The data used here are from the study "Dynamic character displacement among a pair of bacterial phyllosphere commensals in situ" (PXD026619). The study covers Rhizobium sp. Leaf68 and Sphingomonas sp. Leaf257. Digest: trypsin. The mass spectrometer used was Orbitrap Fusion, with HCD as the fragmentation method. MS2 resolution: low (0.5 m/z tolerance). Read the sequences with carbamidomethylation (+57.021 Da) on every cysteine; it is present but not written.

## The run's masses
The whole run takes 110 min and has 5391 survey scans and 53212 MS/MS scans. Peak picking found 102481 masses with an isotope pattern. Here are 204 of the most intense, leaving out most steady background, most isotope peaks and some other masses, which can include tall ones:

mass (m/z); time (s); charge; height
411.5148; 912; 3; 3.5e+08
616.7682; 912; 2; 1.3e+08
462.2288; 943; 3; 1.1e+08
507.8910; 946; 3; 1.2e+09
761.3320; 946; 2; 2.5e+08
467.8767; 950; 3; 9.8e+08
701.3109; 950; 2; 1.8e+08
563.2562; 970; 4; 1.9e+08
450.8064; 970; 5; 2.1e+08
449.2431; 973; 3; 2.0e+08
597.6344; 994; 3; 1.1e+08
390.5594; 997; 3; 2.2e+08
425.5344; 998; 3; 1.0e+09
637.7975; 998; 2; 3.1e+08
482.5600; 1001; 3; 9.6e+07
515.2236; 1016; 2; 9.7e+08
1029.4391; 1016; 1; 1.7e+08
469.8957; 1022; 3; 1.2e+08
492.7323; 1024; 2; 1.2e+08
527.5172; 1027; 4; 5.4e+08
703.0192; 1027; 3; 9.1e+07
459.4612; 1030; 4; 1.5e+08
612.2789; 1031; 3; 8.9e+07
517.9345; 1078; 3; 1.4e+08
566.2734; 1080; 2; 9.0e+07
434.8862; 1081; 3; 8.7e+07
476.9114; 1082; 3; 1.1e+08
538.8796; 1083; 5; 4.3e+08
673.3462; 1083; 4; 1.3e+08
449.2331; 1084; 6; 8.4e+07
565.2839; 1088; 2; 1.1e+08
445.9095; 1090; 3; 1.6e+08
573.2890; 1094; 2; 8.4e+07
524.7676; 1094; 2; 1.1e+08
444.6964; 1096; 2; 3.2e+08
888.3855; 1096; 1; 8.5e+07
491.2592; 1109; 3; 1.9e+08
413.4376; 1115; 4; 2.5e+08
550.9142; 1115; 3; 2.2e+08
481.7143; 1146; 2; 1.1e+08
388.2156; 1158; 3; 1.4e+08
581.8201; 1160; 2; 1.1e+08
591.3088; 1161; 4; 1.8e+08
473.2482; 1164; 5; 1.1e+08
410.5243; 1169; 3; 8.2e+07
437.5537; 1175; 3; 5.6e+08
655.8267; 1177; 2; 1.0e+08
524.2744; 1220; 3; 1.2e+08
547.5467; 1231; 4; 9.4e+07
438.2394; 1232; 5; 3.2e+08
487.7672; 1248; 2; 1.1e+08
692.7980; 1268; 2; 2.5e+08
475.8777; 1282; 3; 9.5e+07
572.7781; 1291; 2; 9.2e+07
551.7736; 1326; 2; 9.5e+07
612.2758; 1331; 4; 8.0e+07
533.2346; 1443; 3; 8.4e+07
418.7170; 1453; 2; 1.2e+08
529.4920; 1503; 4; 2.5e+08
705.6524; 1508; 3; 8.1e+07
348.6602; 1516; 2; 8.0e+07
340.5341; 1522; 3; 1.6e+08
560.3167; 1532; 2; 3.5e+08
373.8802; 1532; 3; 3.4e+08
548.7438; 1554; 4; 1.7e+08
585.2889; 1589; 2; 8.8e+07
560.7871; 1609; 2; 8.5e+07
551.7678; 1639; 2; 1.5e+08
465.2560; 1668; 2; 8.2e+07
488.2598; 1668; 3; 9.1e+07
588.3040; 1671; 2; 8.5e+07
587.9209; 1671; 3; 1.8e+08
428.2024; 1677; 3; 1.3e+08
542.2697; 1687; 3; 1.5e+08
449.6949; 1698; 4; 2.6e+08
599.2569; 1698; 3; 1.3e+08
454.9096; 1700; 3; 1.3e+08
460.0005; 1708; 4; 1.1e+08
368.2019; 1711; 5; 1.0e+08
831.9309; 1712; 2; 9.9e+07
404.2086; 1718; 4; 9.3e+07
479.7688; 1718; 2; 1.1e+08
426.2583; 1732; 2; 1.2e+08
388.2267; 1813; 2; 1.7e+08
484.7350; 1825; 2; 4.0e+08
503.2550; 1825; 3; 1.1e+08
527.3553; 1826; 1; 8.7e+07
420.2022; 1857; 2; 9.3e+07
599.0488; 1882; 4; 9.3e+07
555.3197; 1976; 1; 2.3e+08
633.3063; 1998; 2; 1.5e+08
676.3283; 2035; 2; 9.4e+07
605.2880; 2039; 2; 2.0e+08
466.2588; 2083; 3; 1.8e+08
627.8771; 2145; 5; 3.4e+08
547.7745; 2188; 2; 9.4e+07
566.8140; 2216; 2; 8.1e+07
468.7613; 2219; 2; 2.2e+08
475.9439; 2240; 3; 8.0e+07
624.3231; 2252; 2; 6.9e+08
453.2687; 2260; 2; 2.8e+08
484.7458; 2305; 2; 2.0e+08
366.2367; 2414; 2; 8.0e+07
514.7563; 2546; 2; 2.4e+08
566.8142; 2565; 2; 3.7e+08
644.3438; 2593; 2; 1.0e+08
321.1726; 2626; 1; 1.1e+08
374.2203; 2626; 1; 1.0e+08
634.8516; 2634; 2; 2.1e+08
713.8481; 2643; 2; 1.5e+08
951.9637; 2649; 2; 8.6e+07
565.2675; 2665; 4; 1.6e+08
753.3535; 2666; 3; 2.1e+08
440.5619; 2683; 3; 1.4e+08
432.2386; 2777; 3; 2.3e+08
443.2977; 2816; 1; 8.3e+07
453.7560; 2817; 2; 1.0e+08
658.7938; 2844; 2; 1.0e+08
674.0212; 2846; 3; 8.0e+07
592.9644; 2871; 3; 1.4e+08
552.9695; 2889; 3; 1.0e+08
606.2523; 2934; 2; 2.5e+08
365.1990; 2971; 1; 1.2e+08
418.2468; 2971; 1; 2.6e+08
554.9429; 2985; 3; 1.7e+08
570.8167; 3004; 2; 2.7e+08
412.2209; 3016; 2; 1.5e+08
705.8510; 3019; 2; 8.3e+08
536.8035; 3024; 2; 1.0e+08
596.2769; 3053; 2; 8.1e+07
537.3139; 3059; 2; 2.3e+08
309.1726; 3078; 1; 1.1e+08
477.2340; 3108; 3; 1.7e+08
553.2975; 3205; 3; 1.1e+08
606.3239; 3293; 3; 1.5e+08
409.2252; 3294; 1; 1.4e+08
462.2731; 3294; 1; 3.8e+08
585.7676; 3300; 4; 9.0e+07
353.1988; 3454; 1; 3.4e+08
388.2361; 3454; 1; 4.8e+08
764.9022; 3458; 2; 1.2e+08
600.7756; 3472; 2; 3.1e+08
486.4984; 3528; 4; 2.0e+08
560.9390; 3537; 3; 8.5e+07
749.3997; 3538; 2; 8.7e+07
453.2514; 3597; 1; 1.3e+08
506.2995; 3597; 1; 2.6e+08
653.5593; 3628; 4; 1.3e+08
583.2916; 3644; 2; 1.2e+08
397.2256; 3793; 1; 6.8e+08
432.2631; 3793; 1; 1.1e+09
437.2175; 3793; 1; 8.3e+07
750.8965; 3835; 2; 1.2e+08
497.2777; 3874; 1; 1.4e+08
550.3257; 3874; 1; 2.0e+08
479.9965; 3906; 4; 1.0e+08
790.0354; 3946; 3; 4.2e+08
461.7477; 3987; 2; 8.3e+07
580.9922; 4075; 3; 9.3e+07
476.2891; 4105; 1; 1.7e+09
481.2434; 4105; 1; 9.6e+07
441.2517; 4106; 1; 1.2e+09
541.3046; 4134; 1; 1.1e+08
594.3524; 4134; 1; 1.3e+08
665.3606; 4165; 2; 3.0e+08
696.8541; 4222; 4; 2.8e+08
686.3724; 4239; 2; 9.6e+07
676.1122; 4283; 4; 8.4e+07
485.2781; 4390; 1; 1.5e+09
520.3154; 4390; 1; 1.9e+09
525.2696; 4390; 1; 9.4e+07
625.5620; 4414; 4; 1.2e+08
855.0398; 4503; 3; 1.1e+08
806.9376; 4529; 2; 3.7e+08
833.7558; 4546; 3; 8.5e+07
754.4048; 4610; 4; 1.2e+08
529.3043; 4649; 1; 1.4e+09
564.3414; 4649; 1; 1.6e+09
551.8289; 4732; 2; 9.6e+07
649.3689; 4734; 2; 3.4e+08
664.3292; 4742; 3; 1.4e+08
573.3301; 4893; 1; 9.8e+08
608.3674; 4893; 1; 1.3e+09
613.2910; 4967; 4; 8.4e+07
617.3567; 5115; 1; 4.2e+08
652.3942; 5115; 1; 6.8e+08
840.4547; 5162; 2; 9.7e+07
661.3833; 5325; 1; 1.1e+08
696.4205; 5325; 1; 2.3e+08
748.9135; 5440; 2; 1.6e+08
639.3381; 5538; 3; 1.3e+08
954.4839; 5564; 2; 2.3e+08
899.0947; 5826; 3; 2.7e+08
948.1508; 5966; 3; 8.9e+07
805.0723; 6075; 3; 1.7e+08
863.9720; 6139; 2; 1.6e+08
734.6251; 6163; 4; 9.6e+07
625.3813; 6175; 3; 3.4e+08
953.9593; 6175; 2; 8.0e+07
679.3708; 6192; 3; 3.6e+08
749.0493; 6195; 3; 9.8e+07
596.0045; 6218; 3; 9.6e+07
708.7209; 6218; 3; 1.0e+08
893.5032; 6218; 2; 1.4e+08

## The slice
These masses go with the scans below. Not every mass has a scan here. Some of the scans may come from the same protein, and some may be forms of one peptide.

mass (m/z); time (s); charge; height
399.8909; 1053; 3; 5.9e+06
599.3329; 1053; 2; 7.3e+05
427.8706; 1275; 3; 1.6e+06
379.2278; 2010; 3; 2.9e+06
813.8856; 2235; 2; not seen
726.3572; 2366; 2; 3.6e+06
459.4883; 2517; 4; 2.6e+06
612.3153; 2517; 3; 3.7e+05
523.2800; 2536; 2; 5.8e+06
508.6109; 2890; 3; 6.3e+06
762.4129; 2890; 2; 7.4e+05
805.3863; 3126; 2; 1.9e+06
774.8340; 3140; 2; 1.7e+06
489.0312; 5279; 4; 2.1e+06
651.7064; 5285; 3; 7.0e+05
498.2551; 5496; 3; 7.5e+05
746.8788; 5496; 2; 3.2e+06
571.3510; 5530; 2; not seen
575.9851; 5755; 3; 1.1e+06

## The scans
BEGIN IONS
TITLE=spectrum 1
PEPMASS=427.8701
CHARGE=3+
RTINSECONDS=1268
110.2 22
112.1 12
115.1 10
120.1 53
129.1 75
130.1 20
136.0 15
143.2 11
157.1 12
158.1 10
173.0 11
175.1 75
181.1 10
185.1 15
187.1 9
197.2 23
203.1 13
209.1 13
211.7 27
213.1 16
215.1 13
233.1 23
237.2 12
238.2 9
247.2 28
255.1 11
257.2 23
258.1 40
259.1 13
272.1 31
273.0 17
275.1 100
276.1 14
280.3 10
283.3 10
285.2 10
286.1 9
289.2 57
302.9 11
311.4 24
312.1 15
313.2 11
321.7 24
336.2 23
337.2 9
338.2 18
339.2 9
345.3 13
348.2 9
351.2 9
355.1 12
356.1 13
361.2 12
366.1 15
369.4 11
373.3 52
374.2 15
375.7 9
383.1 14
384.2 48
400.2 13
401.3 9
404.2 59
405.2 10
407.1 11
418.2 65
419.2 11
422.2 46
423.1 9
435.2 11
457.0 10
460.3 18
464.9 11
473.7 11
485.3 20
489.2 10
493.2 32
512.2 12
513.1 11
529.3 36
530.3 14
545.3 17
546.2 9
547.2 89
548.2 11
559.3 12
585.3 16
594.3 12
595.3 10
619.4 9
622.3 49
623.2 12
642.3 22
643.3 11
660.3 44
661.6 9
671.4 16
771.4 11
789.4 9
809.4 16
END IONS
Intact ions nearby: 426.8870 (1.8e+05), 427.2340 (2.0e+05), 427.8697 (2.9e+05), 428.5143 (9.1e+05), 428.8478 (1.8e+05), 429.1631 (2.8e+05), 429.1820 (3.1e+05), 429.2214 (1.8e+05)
Peaks accounted for: 120.1: imm F | 157.1: y1-H2O | 175.1: y1 | 247.2: b4^2 or a2 | 275.1: b2 | 289.2: y2 | 400.2: y3-H2O | 404.2: b3-H2O | 405.2: b3-H2O isotope | 418.2: y3 | 419.2: y3 isotope | 493.2: b4 | 547.2: y4 | 548.2: y4 isotope | 622.3: b5 | 623.2: b5 isotope | 660.3: y5 | 789.4: y6
Candidate: HHFAELEENR
Confidence: almost certain, 98%

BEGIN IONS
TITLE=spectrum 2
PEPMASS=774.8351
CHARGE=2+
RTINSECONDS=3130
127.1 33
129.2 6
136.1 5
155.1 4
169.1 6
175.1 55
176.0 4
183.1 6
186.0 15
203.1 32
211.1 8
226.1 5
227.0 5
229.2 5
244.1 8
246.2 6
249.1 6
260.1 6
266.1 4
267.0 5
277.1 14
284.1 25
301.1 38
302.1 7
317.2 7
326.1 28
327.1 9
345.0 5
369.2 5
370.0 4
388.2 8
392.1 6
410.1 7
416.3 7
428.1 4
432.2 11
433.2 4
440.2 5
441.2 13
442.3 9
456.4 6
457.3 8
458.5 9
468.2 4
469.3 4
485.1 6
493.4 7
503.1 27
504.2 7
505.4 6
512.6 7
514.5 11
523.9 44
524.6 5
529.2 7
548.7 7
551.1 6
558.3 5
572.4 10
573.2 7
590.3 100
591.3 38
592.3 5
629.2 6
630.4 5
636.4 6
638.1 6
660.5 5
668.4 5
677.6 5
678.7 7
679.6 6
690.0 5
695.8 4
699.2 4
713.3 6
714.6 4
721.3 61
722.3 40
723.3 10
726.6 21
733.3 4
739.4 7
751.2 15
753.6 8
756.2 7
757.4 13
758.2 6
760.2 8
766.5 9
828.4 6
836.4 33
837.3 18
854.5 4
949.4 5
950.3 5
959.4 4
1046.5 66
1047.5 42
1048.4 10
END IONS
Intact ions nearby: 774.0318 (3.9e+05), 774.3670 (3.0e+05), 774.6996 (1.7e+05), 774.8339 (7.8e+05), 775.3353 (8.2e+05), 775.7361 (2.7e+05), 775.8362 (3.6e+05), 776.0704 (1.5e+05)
Peaks accounted for: 175.1: y1 or a2 | 203.1: b2 | 229.2: y2-NH3 | 246.2: y2 | 260.1: b3 | 388.2: b4 | 485.1: b5-H2O | 503.1: b5 | 504.2: b5 isotope | 523.9: y9^2 | 590.3: y5 | 591.3: y5 isotope | 713.3: b7 | 721.3: y6 | 828.4: b8 | 836.4: y7 | 837.3: y7 isotope | 949.4: y8 | 959.4: b9 | 1046.5: y9 | 1047.5: y9 isotope
Candidate: AMGQDPLDMPSCAR
Confidence: almost certain, 99%

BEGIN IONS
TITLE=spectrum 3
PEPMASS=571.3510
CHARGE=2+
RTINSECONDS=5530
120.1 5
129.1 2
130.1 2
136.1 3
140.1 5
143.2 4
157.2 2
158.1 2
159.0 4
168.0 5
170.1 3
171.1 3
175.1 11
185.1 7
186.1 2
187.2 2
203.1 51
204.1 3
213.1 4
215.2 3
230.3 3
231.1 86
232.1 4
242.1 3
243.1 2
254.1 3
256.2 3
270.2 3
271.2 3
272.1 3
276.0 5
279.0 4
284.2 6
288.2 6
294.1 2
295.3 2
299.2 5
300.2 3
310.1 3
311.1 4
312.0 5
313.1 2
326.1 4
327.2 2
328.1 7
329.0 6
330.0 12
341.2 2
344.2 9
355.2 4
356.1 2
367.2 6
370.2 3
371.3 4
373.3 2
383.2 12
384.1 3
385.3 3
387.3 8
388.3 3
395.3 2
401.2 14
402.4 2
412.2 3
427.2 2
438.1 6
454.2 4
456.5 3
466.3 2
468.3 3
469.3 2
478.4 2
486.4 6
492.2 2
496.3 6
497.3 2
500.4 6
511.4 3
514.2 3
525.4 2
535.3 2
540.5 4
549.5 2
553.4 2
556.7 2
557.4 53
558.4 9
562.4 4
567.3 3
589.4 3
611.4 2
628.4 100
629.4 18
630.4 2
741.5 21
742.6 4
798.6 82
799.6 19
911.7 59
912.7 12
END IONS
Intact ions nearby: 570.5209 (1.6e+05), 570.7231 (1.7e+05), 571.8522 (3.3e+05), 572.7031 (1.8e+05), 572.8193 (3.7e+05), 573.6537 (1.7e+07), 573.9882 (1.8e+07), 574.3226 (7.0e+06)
Peaks accounted for: 157.2: y1-H2O | 175.1: y1 | 203.1: a2 | 213.1: b2-H2O | 231.1: b2 | 271.2: y2-NH3 | 288.2: y2 | 326.1: b3-H2O | 344.2: b3 | 373.3: a4 | 383.2: b4-H2O | 384.1: b4-H2O isotope | 387.3: y3 | 401.2: b4 | 402.4: b4 isotope | 496.3: b5-H2O | 497.3: b5-H2O isotope | 500.4: y4 | 557.4: y5 | 558.4: y5 isotope | 611.4: y6-NH3 | 628.4: y6 | 629.4: y6 isotope | 741.5: y7 | 742.6: y7 isotope | 798.6: y8 | 799.6: y8 isotope | 911.7: y9 | 912.7: y9 isotope
Candidate: TELGIAGLVLR
Confidence: almost certain, 99%

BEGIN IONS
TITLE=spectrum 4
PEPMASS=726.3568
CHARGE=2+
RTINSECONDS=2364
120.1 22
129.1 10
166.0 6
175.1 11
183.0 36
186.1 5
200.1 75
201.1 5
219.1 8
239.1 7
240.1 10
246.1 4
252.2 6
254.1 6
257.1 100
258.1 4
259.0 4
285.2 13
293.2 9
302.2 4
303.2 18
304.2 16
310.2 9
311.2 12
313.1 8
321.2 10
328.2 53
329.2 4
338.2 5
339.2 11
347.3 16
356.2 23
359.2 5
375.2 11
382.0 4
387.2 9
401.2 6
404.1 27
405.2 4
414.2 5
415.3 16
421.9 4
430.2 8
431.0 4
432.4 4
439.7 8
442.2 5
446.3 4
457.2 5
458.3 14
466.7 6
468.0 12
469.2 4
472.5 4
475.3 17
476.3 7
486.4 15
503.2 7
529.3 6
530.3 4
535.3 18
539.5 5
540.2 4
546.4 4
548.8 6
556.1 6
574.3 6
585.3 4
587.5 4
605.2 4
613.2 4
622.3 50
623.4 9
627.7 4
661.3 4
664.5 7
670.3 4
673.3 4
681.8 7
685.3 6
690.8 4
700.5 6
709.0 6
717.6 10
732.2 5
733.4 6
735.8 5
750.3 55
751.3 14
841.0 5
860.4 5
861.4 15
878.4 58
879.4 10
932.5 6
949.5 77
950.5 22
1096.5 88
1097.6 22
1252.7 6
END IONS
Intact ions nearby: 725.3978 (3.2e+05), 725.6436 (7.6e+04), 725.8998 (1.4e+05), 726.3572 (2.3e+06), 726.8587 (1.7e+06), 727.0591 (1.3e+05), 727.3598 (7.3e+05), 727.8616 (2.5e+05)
Peaks accounted for: 120.1: imm F | 175.1: y1 | 183.0: b2-NH3 | 200.1: b2 | 239.1: b3-H2O | 240.1: b3-NH3 | 246.1: y2 | 257.1: b3 | 285.2: y3-H2O | 303.2: y3 | 328.2: a4 | 338.2: b4-H2O | 339.2: b4-NH3 | 356.2: b4 | 387.2: y4-NH3 | 404.1: y4 | 405.2: y4 isotope | 439.7: y8^2 | 475.3: a5 or y9^2 | 486.4: b5-NH3 | 503.2: b5 | 535.3: y5 | 546.4: a6 | 548.8: y10^2 | 574.3: b6 | 605.2: y6-NH3 | 622.3: y6 | 623.4: y6 isotope | 685.3: b7-NH3 | 717.6: p-H2O^2 | 733.4: y7-NH3 | 750.3: y7 | 751.3: y7 isotope | 860.4: y8-H2O | 861.4: y8-NH3 | 878.4: y8 | 879.4: y8 isotope | 932.5: y9-NH3 | 949.5: y9 | 950.5: y9 isotope | 1096.5: y10 | 1097.6: y10 isotope | 1252.7: y12
Candidate: AQGVFAQQSMTGAR
Confidence: almost certain, 99%

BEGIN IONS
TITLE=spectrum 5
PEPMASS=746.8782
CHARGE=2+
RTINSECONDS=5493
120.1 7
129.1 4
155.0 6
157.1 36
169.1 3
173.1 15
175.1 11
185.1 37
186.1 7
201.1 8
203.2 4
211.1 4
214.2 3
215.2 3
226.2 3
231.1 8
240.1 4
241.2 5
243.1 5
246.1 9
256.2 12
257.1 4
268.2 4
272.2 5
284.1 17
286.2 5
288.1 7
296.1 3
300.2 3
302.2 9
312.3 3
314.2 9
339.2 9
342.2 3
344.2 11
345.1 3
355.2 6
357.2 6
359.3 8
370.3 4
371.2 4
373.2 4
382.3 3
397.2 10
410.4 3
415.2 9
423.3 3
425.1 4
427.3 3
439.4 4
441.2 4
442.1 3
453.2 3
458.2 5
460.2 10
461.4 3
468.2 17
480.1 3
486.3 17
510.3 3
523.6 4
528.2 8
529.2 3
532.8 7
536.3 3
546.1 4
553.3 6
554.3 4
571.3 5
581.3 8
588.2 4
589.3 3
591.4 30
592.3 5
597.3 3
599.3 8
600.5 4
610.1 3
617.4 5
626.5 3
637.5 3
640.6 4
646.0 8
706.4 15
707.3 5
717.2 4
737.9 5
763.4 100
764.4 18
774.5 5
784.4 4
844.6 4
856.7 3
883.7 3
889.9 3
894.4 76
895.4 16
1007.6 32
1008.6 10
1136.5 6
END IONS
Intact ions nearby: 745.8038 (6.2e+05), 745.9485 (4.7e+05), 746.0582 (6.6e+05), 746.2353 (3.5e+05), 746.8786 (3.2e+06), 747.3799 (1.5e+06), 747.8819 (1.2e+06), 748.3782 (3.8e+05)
Peaks accounted for: 157.1: a2 or y1-H2O | 175.1: y1 | 185.1: b2 | 256.2: b3 | 339.2: b4-H2O | 342.2: y3-NH3 | 357.2: b4 | 359.3: y3 | 460.2: y4 | 461.4: y4 isotope | 468.2: b5-H2O | 486.3: b5 | 571.3: a6 | 581.3: b6-H2O | 591.4: y5 | 592.3: y5 isotope | 599.3: b6 | 646.0: y12-H2O^2 | 706.4: y6 | 707.3: y6 isotope | 763.4: y7 | 764.4: y7 isotope | 894.4: y8 | 895.4: y8 isotope | 1007.6: y9 | 1008.6: y9 isotope | 1136.5: y10
Candidate: AIATELMGDMTALR
Confidence: almost certain, 99%

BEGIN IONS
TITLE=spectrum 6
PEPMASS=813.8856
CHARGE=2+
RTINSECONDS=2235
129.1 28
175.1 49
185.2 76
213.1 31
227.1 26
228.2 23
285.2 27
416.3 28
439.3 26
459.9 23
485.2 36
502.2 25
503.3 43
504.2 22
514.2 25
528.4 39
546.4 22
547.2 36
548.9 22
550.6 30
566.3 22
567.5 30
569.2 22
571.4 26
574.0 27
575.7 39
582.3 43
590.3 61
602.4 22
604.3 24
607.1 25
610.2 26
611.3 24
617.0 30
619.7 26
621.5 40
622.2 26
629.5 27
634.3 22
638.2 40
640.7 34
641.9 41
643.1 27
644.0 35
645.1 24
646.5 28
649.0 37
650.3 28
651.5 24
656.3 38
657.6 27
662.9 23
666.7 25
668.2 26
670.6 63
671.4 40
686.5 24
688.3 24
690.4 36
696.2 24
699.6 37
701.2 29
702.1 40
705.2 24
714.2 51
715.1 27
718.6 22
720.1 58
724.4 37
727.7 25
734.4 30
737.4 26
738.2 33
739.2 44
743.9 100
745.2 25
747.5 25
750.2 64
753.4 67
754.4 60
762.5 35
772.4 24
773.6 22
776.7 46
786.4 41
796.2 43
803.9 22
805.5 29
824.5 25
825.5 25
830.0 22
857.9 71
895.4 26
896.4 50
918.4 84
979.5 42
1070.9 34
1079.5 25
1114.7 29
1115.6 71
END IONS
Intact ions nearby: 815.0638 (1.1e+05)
Peaks accounted for: 129.1: b2 | 175.1: y1 | 285.2: y2-H2O | 416.3: y3 | 503.3: y4 | 566.3: b7-H2O | 590.3: y5 | 670.6: y12^2 | 753.4: y6 | 824.5: y7 | 895.4: y8
Candidate: GATGPEAM(+15.99)AAYSSIQR picked at isotope +1
Confidence: highly likely, 90%

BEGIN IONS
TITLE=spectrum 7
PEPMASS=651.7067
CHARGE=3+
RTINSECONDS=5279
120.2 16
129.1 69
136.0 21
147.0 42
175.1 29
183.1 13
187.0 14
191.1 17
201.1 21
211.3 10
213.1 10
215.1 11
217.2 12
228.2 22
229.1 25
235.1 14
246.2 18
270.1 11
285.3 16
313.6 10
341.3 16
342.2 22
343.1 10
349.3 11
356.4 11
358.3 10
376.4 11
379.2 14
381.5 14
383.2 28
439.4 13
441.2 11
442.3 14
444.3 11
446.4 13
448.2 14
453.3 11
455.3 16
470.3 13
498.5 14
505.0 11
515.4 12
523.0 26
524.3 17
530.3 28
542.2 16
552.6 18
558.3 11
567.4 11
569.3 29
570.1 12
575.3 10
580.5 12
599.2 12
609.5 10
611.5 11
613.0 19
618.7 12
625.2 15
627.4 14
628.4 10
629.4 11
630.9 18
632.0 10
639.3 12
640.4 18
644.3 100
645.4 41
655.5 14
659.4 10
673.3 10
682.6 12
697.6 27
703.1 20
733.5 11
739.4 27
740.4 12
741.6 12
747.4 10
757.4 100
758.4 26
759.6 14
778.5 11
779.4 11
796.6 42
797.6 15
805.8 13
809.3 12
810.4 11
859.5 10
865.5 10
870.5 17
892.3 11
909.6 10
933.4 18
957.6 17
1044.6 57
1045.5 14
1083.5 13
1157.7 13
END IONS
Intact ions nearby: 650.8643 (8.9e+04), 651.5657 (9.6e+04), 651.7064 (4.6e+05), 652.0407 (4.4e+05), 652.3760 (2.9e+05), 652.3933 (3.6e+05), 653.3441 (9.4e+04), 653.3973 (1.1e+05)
Peaks accounted for: 120.2: imm F | 175.1: y1 | 228.2: b2 or y2-H2O | 246.2: y2 | 285.3: b5^2 | 342.2: b3 | 383.2: y3 | 455.3: b8^2 | 523.0: y9^2 | 530.3: y4 | 569.3: b5 | 570.1: b5 isotope | 644.3: y5 | 645.4: y5 isotope | 655.5: b12^2 | 739.4: y6-H2O | 757.4: y6 | 758.4: y6 isotope | 796.6: b7 | 797.6: b7 isotope | 870.5: y7 | 909.6: b8 | 957.6: y8 | 1044.6: y9 | 1045.5: y9 isotope | 1083.5: b10 | 1157.7: y10
Candidate: VKNNLQVISSLINFHAR
Confidence: almost certain, 99%

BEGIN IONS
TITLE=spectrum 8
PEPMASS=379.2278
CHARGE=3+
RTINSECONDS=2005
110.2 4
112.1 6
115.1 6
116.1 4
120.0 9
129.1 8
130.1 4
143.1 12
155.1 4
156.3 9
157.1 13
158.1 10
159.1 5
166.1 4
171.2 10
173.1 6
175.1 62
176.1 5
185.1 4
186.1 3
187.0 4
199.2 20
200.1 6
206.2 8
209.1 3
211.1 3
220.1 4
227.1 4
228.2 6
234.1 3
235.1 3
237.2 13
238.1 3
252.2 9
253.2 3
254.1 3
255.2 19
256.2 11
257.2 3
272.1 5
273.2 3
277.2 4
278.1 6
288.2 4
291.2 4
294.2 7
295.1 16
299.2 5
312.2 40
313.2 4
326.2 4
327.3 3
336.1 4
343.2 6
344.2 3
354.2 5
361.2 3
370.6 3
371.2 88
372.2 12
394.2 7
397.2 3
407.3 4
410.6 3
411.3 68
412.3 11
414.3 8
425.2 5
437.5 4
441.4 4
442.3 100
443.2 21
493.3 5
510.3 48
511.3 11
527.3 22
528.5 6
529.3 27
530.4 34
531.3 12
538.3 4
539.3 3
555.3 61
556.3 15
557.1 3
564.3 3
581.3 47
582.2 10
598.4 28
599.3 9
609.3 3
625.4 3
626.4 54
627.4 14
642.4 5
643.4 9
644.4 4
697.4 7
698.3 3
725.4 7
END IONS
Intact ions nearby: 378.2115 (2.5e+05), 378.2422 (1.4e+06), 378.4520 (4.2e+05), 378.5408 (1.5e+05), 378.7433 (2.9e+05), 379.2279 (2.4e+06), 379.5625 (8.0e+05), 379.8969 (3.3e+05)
Peaks accounted for: 129.1: a1 | 157.1: y1-H2O or y2^2 | 175.1: y1 | 228.2: a2 | 295.1: y2-NH3 | 312.2: y2 | 343.2: a3 | 371.2: b3 | 372.2: b3 isotope | 411.3: y3 | 412.3: y3 isotope | 414.3: a4 | 442.3: b4 | 443.2: b4 isotope | 510.3: y4 | 511.3: y4 isotope | 555.3: b5 | 556.3: b5 isotope | 581.3: y5 | 582.2: y5 isotope | 626.4: b6 | 627.4: b6 isotope | 725.4: b7
Candidate: RVDALAVVHR
Confidence: almost certain, 99%

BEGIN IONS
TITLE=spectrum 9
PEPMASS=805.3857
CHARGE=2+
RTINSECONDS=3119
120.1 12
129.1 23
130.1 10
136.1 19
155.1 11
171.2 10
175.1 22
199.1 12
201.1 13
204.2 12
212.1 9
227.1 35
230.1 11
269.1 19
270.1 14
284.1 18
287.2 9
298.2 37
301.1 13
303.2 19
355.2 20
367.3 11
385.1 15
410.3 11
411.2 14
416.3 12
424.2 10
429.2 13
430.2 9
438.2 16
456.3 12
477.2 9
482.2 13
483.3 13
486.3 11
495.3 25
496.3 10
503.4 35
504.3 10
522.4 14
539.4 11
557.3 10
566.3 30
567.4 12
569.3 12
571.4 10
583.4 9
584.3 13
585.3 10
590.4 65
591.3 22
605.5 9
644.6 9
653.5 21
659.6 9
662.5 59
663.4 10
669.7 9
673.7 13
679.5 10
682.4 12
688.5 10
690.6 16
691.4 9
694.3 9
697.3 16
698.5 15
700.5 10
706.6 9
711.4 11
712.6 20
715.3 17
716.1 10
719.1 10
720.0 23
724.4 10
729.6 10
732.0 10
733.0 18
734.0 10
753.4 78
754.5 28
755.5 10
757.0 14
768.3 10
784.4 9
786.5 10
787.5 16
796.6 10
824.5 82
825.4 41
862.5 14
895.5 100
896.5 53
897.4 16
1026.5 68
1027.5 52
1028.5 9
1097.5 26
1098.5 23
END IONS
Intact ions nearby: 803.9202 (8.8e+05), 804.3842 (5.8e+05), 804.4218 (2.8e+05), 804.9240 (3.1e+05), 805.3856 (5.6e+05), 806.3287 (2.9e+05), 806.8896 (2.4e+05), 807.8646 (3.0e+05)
Peaks accounted for: 129.1: b2 | 136.1: imm Y | 175.1: y1 | 212.1: b3-H2O | 230.1: b3 | 269.1: b4-H2O | 287.2: b4 | 303.2: y2 | 416.3: y3 | 486.3: y4-NH3 | 495.3: b6-H2O | 496.3: b6-H2O isotope | 503.4: y4 | 504.3: y4 isotope | 566.3: b7-H2O | 567.4: b7-H2O isotope | 584.3: b7 | 590.4: y5 | 591.3: y5 isotope | 662.5: y12^2 | 697.3: b8-H2O | 715.3: b8 | 716.1: b8 isotope | 753.4: y6 | 754.5: y6 isotope | 768.3: b9-H2O | 796.6: p-H2O^2 | 824.5: y7 | 825.4: y7 isotope | 895.5: y8 | 896.5: y8 isotope | 1026.5: y9 | 1027.5: y9 isotope | 1097.5: y10 | 1098.5: y10 isotope
Candidate: GATGPEAMAAYSSIQR
Confidence: almost certain, 99%

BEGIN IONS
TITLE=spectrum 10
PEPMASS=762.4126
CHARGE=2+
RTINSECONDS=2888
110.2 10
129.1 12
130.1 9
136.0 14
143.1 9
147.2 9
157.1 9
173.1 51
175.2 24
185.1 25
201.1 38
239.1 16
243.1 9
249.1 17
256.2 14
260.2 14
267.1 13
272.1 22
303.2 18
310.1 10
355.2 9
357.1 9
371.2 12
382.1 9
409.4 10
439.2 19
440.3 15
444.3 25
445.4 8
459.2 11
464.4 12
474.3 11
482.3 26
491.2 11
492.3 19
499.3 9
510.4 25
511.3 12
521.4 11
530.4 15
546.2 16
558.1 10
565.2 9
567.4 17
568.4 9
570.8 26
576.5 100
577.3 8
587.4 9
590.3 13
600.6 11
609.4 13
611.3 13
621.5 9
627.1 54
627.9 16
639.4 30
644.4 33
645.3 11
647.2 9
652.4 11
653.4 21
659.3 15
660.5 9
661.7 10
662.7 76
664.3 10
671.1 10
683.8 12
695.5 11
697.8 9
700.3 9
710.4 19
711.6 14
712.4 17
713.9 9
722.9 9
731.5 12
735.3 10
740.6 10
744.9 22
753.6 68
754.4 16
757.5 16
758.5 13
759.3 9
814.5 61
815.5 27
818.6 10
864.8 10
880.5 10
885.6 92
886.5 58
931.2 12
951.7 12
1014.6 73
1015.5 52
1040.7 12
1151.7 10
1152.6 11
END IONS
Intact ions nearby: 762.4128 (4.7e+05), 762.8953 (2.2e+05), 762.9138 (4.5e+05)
Peaks accounted for: 110.2: imm H | 173.1: a2 | 175.2: y1 | 201.1: b2 | 272.1: b3 | 355.2: b4-H2O | 444.3: y4 | 445.4: y4 isotope | 482.3: a5 | 492.3: b5-H2O | 510.4: b5 | 576.5: y11^2 | 611.3: a6 | 627.1: y12^2 | 639.4: b6 | 644.4: y6 | 645.3: y6 isotope | 662.7: y13^2 | 710.4: b7 | 753.6: p-H2O^2 | 757.5: y7 | 814.5: y8 | 815.5: y8 isotope | 880.5: b9 | 885.6: y9 | 886.5: y9 isotope | 1014.6: y10 | 1015.5: y10 isotope | 1151.7: y11
Candidate: TVATHEAGLAEGLVR
Confidence: almost certain, 99%

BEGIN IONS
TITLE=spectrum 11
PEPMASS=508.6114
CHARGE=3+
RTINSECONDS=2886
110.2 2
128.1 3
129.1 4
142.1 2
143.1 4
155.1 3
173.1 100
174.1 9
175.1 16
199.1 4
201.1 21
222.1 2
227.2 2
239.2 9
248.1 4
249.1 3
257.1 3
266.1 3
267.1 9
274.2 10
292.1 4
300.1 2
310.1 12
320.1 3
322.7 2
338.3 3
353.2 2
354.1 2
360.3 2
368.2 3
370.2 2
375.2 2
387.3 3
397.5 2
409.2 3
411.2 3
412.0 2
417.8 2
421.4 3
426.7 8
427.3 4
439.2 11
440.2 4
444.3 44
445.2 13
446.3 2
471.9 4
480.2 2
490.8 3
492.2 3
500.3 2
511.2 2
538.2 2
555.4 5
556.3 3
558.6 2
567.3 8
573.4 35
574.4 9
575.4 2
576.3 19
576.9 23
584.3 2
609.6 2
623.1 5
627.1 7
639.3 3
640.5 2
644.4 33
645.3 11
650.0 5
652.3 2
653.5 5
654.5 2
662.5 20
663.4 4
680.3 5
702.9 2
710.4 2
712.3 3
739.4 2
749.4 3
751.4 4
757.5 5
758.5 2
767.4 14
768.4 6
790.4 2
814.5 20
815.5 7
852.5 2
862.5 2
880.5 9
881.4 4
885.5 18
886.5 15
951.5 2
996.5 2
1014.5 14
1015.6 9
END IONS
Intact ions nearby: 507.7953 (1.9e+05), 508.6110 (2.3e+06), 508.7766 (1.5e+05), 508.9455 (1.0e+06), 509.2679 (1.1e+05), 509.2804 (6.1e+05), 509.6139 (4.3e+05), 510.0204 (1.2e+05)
Same neutral mass as scan 10, in a different charge state and at about the same time. Recurring here: that scan's y4, y6, y7, y8, y9, y10, y11^2 and y13^2.
Peaks accounted for: 173.1: a2 | 175.1: y1 | 201.1: b2 | 257.1: y2-NH3 | 274.2: y2 | 387.3: y3 | 444.3: y4 | 445.2: y4 isotope | 492.2: b5-H2O | 567.3: y11-H2O^2 | 573.4: y5 | 574.4: y5 isotope | 576.3: y11^2 | 639.3: b6 | 644.4: y6 | 645.3: y6 isotope | 662.5: y13^2 | 710.4: b7 | 749.4: b8-H2O | 757.5: y7 | 758.5: y7 isotope | 767.4: b8 | 768.4: b8 isotope | 814.5: y8 | 815.5: y8 isotope | 880.5: b9 | 881.4: b9 isotope | 885.5: y9 | 951.5: b10 | 1014.5: y10 | 1015.6: y10 isotope
Candidate: TVATHEAGLAEGLVR
Confidence: almost certain, 99%

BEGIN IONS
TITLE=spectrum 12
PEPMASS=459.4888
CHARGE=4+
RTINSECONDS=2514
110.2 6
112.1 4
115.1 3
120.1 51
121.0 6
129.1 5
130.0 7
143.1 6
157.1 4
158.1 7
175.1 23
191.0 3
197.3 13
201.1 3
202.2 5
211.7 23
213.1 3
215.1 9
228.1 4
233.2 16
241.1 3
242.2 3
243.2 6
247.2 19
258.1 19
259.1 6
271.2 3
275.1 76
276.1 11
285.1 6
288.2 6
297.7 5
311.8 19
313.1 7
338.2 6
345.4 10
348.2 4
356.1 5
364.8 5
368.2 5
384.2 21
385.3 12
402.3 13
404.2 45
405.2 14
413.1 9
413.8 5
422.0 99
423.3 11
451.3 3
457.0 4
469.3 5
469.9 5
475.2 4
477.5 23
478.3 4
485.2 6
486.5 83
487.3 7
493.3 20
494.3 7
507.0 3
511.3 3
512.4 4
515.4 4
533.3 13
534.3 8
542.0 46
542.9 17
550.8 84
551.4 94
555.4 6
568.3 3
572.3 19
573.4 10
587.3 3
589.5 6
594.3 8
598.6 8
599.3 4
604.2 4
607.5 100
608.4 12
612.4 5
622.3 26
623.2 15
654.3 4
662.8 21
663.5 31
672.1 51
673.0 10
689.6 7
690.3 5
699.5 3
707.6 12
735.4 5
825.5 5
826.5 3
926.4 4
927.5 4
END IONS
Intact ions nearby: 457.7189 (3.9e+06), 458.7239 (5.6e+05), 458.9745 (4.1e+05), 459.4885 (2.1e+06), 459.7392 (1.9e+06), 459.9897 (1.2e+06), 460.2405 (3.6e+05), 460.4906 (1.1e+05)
Against scan 1, the neutral mass is about 553.34 Da heavier. Shared peaks include scan 1's b2, b4, b5 and y1.
Peaks accounted for: 120.1: imm F | 157.1: y1-H2O | 158.1: y1-NH3 | 175.1: y1 | 211.7: b3^2 | 247.2: b4^2 or a2 | 258.1: y4^2 or b2-NH3 | 271.2: y2-NH3 | 275.1: b2 | 288.2: y2 | 311.8: b5^2 | 384.2: y3-H2O | 402.3: y3 | 404.2: b3-H2O | 405.2: b3-H2O isotope | 422.0: y7^2 or b10^3 | 475.2: b4-H2O | 486.5: y8^2 | 493.3: b4 | 494.3: b4 isotope | 515.4: y4 | 550.8: y9^2 | 572.3: y5 | 598.6: y10-H2O^2 | 607.5: y10^2 | 622.3: b5 | 662.8: y11-H2O^2 | 672.1: y11^2 | 707.6: y12^2 | 735.4: b6
Candidate: HHFAELEENRGLNLR
Confidence: almost certain, 99%

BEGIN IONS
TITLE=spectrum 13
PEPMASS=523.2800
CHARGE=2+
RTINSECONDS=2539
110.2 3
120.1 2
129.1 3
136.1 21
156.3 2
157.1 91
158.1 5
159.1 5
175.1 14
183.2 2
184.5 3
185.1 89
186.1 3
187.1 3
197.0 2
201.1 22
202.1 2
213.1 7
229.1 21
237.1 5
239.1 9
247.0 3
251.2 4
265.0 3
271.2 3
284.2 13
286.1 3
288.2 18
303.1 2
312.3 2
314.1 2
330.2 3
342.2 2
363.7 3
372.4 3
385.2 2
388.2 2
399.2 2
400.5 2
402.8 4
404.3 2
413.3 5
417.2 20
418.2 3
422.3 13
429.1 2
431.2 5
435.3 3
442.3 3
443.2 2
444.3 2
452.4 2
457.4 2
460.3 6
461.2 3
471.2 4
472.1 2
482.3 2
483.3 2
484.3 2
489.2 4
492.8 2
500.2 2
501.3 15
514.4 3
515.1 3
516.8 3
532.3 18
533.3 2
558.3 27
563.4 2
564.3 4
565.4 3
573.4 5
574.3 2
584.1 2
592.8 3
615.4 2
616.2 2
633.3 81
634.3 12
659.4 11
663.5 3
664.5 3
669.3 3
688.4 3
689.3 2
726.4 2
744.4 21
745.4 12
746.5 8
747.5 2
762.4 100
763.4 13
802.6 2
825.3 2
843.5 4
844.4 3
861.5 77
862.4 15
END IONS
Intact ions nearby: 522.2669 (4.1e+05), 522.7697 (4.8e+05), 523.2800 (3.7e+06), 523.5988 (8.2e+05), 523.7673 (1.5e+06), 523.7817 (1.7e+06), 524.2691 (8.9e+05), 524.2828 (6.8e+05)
Peaks accounted for: 157.1: a2 | 175.1: y1 | 185.1: b2 | 271.2: y2-NH3 | 284.2: b3 | 288.2: y2 | 413.3: b4 | 417.2: y3 | 418.2: y3 isotope | 422.3: y7-H2O^2 | 532.3: y4 | 533.3: y4 isotope | 615.4: y5-H2O | 633.3: y5 | 634.3: y5 isotope | 744.4: y6-H2O | 762.4: y6 | 763.4: y6 isotope | 861.5: y7 | 862.4: y7 isotope
Candidate: ALVETDELR
Confidence: almost certain, 99%

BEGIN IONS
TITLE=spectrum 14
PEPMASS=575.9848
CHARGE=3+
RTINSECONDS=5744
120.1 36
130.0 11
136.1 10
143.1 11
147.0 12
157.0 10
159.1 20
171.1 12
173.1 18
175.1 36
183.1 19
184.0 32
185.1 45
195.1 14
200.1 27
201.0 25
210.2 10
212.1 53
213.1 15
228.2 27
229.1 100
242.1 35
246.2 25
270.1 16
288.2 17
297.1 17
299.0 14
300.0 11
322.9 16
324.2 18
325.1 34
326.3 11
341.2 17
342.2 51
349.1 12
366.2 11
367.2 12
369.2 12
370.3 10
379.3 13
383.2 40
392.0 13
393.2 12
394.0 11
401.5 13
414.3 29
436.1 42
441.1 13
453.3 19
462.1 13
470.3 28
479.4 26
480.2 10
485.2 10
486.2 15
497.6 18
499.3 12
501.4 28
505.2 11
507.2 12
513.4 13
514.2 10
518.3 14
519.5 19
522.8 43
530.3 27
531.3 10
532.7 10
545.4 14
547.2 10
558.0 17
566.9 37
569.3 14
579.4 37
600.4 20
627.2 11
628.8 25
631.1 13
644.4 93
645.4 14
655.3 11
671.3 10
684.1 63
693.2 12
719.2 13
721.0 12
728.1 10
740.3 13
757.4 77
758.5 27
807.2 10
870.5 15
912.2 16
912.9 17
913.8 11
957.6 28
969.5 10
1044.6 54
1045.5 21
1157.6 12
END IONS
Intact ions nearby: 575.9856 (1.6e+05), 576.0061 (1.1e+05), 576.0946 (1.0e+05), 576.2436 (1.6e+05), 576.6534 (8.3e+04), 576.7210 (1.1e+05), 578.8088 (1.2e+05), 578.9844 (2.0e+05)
Against scan 7, this peptide measures about 227.17 Da lighter. Recurring here: scan 7's y4, y5, y6, y7, y8, y9, y9^2 and y10. Moved by the same mass: scan 7's b5 to 342.2 (b3 here), b7 to 569.3 (b5 here).
Peaks accounted for: 120.1: imm F | 175.1: y1 | 212.1: b2-NH3 | 228.2: y2-H2O | 229.1: b2 | 246.2: y2 | 322.9: y5^2 | 324.2: b3-H2O | 325.1: b3-NH3 | 342.2: b3 | 366.2: y3-NH3 | 383.2: y3 | 436.1: y7^2 | 453.3: b4-NH3 | 470.3: b4 or y8-H2O^2 | 479.4: y8^2 | 485.2: b9^2 | 522.8: y9^2 | 530.3: y4 | 531.3: y4 isotope | 569.3: b5 | 579.4: y10^2 | 628.8: y11^2 | 644.4: y5 | 645.4: y5 isotope | 693.2: y12^2 | 757.4: y6 | 758.5: y6 isotope | 870.5: y7 | 957.6: y8 | 969.5: b9 | 1044.6: y9 | 1045.5: y9 isotope | 1157.6: y10
Candidate: NNLQVISSLINFHAR
Confidence: almost certain, 99%

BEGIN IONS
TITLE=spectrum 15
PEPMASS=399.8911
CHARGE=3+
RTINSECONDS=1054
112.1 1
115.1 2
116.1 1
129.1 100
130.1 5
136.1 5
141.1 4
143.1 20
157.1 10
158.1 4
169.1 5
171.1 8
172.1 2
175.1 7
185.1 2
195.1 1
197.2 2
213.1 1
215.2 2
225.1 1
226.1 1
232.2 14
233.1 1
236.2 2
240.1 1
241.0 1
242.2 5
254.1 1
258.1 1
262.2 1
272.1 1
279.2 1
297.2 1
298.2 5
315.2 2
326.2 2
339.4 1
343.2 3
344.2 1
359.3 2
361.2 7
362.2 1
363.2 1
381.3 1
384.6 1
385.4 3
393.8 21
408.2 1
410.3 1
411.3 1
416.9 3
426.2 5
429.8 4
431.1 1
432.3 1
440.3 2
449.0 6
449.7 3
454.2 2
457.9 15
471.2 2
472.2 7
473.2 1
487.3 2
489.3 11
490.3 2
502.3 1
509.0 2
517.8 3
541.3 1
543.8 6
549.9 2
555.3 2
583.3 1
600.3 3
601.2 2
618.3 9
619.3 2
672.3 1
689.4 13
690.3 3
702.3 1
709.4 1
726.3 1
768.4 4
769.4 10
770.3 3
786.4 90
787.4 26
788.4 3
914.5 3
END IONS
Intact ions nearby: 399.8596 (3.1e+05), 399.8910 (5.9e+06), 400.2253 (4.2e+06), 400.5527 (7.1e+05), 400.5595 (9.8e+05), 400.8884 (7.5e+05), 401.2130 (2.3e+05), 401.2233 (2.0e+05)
Peaks accounted for: 143.1: a2 | 157.1: y1-H2O | 171.1: b2 | 175.1: y1 | 232.2: y2 | 361.2: y3 | 362.2: y3 isotope | 393.8: y7^2 | 457.9: y8^2 | 471.2: y4-H2O | 472.2: y4-NH3 | 473.2: y4-NH3 isotope | 489.3: y4 | 490.3: y4 isotope | 600.3: y5-H2O | 618.3: y5 | 619.3: y5 isotope | 689.4: y6 | 690.3: y6 isotope | 768.4: y7-H2O | 769.4: y7-NH3 | 770.3: y7-NH3 isotope | 786.4: y7 | 787.4: y7 isotope | 914.5: y8
Candidate: VAIKPAEQEGR
Confidence: almost certain, 99%

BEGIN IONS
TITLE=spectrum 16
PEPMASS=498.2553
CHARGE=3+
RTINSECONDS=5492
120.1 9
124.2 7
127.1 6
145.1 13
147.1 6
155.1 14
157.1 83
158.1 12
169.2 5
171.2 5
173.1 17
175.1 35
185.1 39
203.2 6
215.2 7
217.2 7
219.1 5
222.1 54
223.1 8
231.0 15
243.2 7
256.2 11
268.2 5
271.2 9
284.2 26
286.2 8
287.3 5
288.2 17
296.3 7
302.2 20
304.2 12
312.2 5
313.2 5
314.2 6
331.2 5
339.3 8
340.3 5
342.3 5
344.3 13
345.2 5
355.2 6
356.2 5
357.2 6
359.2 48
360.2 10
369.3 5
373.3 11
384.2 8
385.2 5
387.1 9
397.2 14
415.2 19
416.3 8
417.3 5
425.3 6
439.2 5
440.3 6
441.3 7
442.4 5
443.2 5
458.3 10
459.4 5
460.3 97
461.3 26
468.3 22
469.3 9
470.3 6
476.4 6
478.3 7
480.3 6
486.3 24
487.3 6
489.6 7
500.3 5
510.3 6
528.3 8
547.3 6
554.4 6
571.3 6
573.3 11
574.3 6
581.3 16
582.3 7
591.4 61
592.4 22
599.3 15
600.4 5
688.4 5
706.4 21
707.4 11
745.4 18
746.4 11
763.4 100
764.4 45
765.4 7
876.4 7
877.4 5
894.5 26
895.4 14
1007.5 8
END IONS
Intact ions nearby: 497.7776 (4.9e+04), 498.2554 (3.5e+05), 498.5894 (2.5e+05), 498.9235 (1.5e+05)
Same neutral mass as scan 5, at another charge and at about the same time. Recurring here: scan 5's y1, y3, y4, y5, y6, y7, y8 and y9.
Peaks accounted for: 157.1: a2 or y1-H2O | 175.1: y1 | 185.1: b2 | 256.2: b3 | 271.2: y2-NH3 | 288.2: y2 | 339.3: b4-H2O | 342.3: y3-NH3 | 357.2: b4 | 359.2: y3 | 360.2: y3 isotope | 373.3: y7-H2O^2 | 458.3: a5 | 460.3: y4 | 461.3: y4 isotope | 468.3: b5-H2O | 469.3: b5-H2O isotope | 486.3: b5 | 487.3: b5 isotope | 573.3: y5-H2O | 581.3: b6-H2O | 582.3: b6-H2O isotope | 591.4: y5 | 592.4: y5 isotope | 599.3: b6 | 600.4: b6 isotope | 688.4: y6-H2O | 706.4: y6 | 707.4: y6 isotope | 745.4: y7-H2O | 746.4: y7-H2O isotope | 763.4: y7 | 764.4: y7 isotope | 894.5: y8 | 895.4: y8 isotope | 1007.5: y9
Candidate: AIATELMGDMTALR
Confidence: almost certain, 99%

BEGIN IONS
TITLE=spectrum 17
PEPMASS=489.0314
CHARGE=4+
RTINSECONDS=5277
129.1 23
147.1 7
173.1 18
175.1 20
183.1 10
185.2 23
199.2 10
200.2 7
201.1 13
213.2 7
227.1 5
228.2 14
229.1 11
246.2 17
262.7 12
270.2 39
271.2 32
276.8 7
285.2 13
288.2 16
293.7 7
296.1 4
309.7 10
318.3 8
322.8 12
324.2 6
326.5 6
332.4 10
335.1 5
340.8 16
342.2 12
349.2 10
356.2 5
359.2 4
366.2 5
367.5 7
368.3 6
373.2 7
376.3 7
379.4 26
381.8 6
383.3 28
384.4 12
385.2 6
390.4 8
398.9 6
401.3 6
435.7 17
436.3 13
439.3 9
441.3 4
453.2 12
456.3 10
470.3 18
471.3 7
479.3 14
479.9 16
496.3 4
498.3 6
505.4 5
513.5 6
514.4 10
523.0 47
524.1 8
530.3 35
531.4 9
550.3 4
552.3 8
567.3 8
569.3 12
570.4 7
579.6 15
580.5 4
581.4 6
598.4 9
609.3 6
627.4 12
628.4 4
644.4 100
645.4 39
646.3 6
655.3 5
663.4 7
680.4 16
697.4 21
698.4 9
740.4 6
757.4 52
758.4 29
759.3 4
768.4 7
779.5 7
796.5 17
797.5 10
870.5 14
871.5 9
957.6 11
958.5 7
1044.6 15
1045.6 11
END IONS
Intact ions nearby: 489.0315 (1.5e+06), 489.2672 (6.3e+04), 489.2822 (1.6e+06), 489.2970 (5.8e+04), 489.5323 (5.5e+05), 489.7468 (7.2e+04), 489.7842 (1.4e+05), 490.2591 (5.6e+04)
The same neutral mass as scan 7, in a different charge state and at about the same time. The peaks in common include that scan's y3, y4, y5, y6, y7, y8, y9 and y9^2.
Peaks accounted for: 175.1: y1 | 228.2: b2 | 246.2: y2 | 285.2: b5^2 | 322.8: y5^2 | 324.2: b3-H2O | 342.2: b3 | 349.2: y9^3 or b6^2 | 366.2: y3-NH3 | 379.4: y6^2 | 383.3: y3 | 398.9: b7^2 | 439.3: b4-NH3 | 456.3: b4 | 479.3: y8^2 | 523.0: y9^2 | 530.3: y4 | 531.4: y4 isotope | 552.3: b5-NH3 | 569.3: b5 | 579.6: y10^2 | 627.4: y5-NH3 | 628.4: y5-NH3 isotope | 644.4: y5 | 645.4: y5 isotope | 680.4: b6-NH3 | 697.4: b6 | 698.4: b6 isotope | 757.4: y6 | 758.4: y6 isotope | 779.5: b7-NH3 | 796.5: b7 | 797.5: b7 isotope | 870.5: y7 | 871.5: y7 isotope | 957.6: y8 | 958.5: y8 isotope | 1044.6: y9 | 1045.6: y9 isotope
Candidate: VKNNLQVISSLINFHAR
Confidence: almost certain, 99%

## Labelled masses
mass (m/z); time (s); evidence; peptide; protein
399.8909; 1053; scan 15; VAIKPAEQEGR; histidine kinase (A0A147I2J4)
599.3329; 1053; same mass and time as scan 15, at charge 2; VAIKPAEQEGR; histidine kinase (A0A147I2J4)
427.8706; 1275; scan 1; HHFAELEENR; histidine kinase (A0A147I2J4)
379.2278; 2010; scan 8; RVDALAVVHR; histidine kinase (A0A147I2J4)
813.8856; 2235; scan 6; GATGPEAM(+15.99)AAYSSIQR picked at isotope +1; histidine kinase (A0A147I2J4)
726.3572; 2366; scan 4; AQGVFAQQSMTGAR; a variant or close relative of histidine kinase (A0A147I2J4)
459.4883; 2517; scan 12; HHFAELEENRGLNLR; histidine kinase (A0A147I2J4)
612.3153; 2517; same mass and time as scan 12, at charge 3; HHFAELEENRGLNLR; histidine kinase (A0A147I2J4)
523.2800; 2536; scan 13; ALVETDELR; histidine kinase (A0A147I2J4)
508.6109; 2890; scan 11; TVATHEAGLAEGLVR; histidine kinase (A0A147I2J4)
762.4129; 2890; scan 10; TVATHEAGLAEGLVR; histidine kinase (A0A147I2J4)
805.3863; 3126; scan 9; GATGPEAMAAYSSIQR; histidine kinase (A0A147I2J4)
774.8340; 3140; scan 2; AMGQDPLDMPSCAR; histidine kinase (A0A147I2J4)
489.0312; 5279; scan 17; VKNNLQVISSLINFHAR; histidine kinase (A0A147I2J4)
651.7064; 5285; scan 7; VKNNLQVISSLINFHAR; histidine kinase (A0A147I2J4)
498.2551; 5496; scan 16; AIATELMGDMTALR; histidine kinase (A0A147I2J4)
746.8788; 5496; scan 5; AIATELMGDMTALR; histidine kinase (A0A147I2J4)
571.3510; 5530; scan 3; TELGIAGLVLR; histidine kinase (A0A147I2J4)
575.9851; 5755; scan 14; NNLQVISSLINFHAR; histidine kinase (A0A147I2J4)

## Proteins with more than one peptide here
- Scans 1, 2, 3, 4, 5, 6, 7, 8, 9, 10, 11, 12, 13, 14, 15, 16 and 17: 13 peptides of histidine kinase (NS319_04980, A0A147I2J4, Sphingomonas sanguinis) or of its close relatives.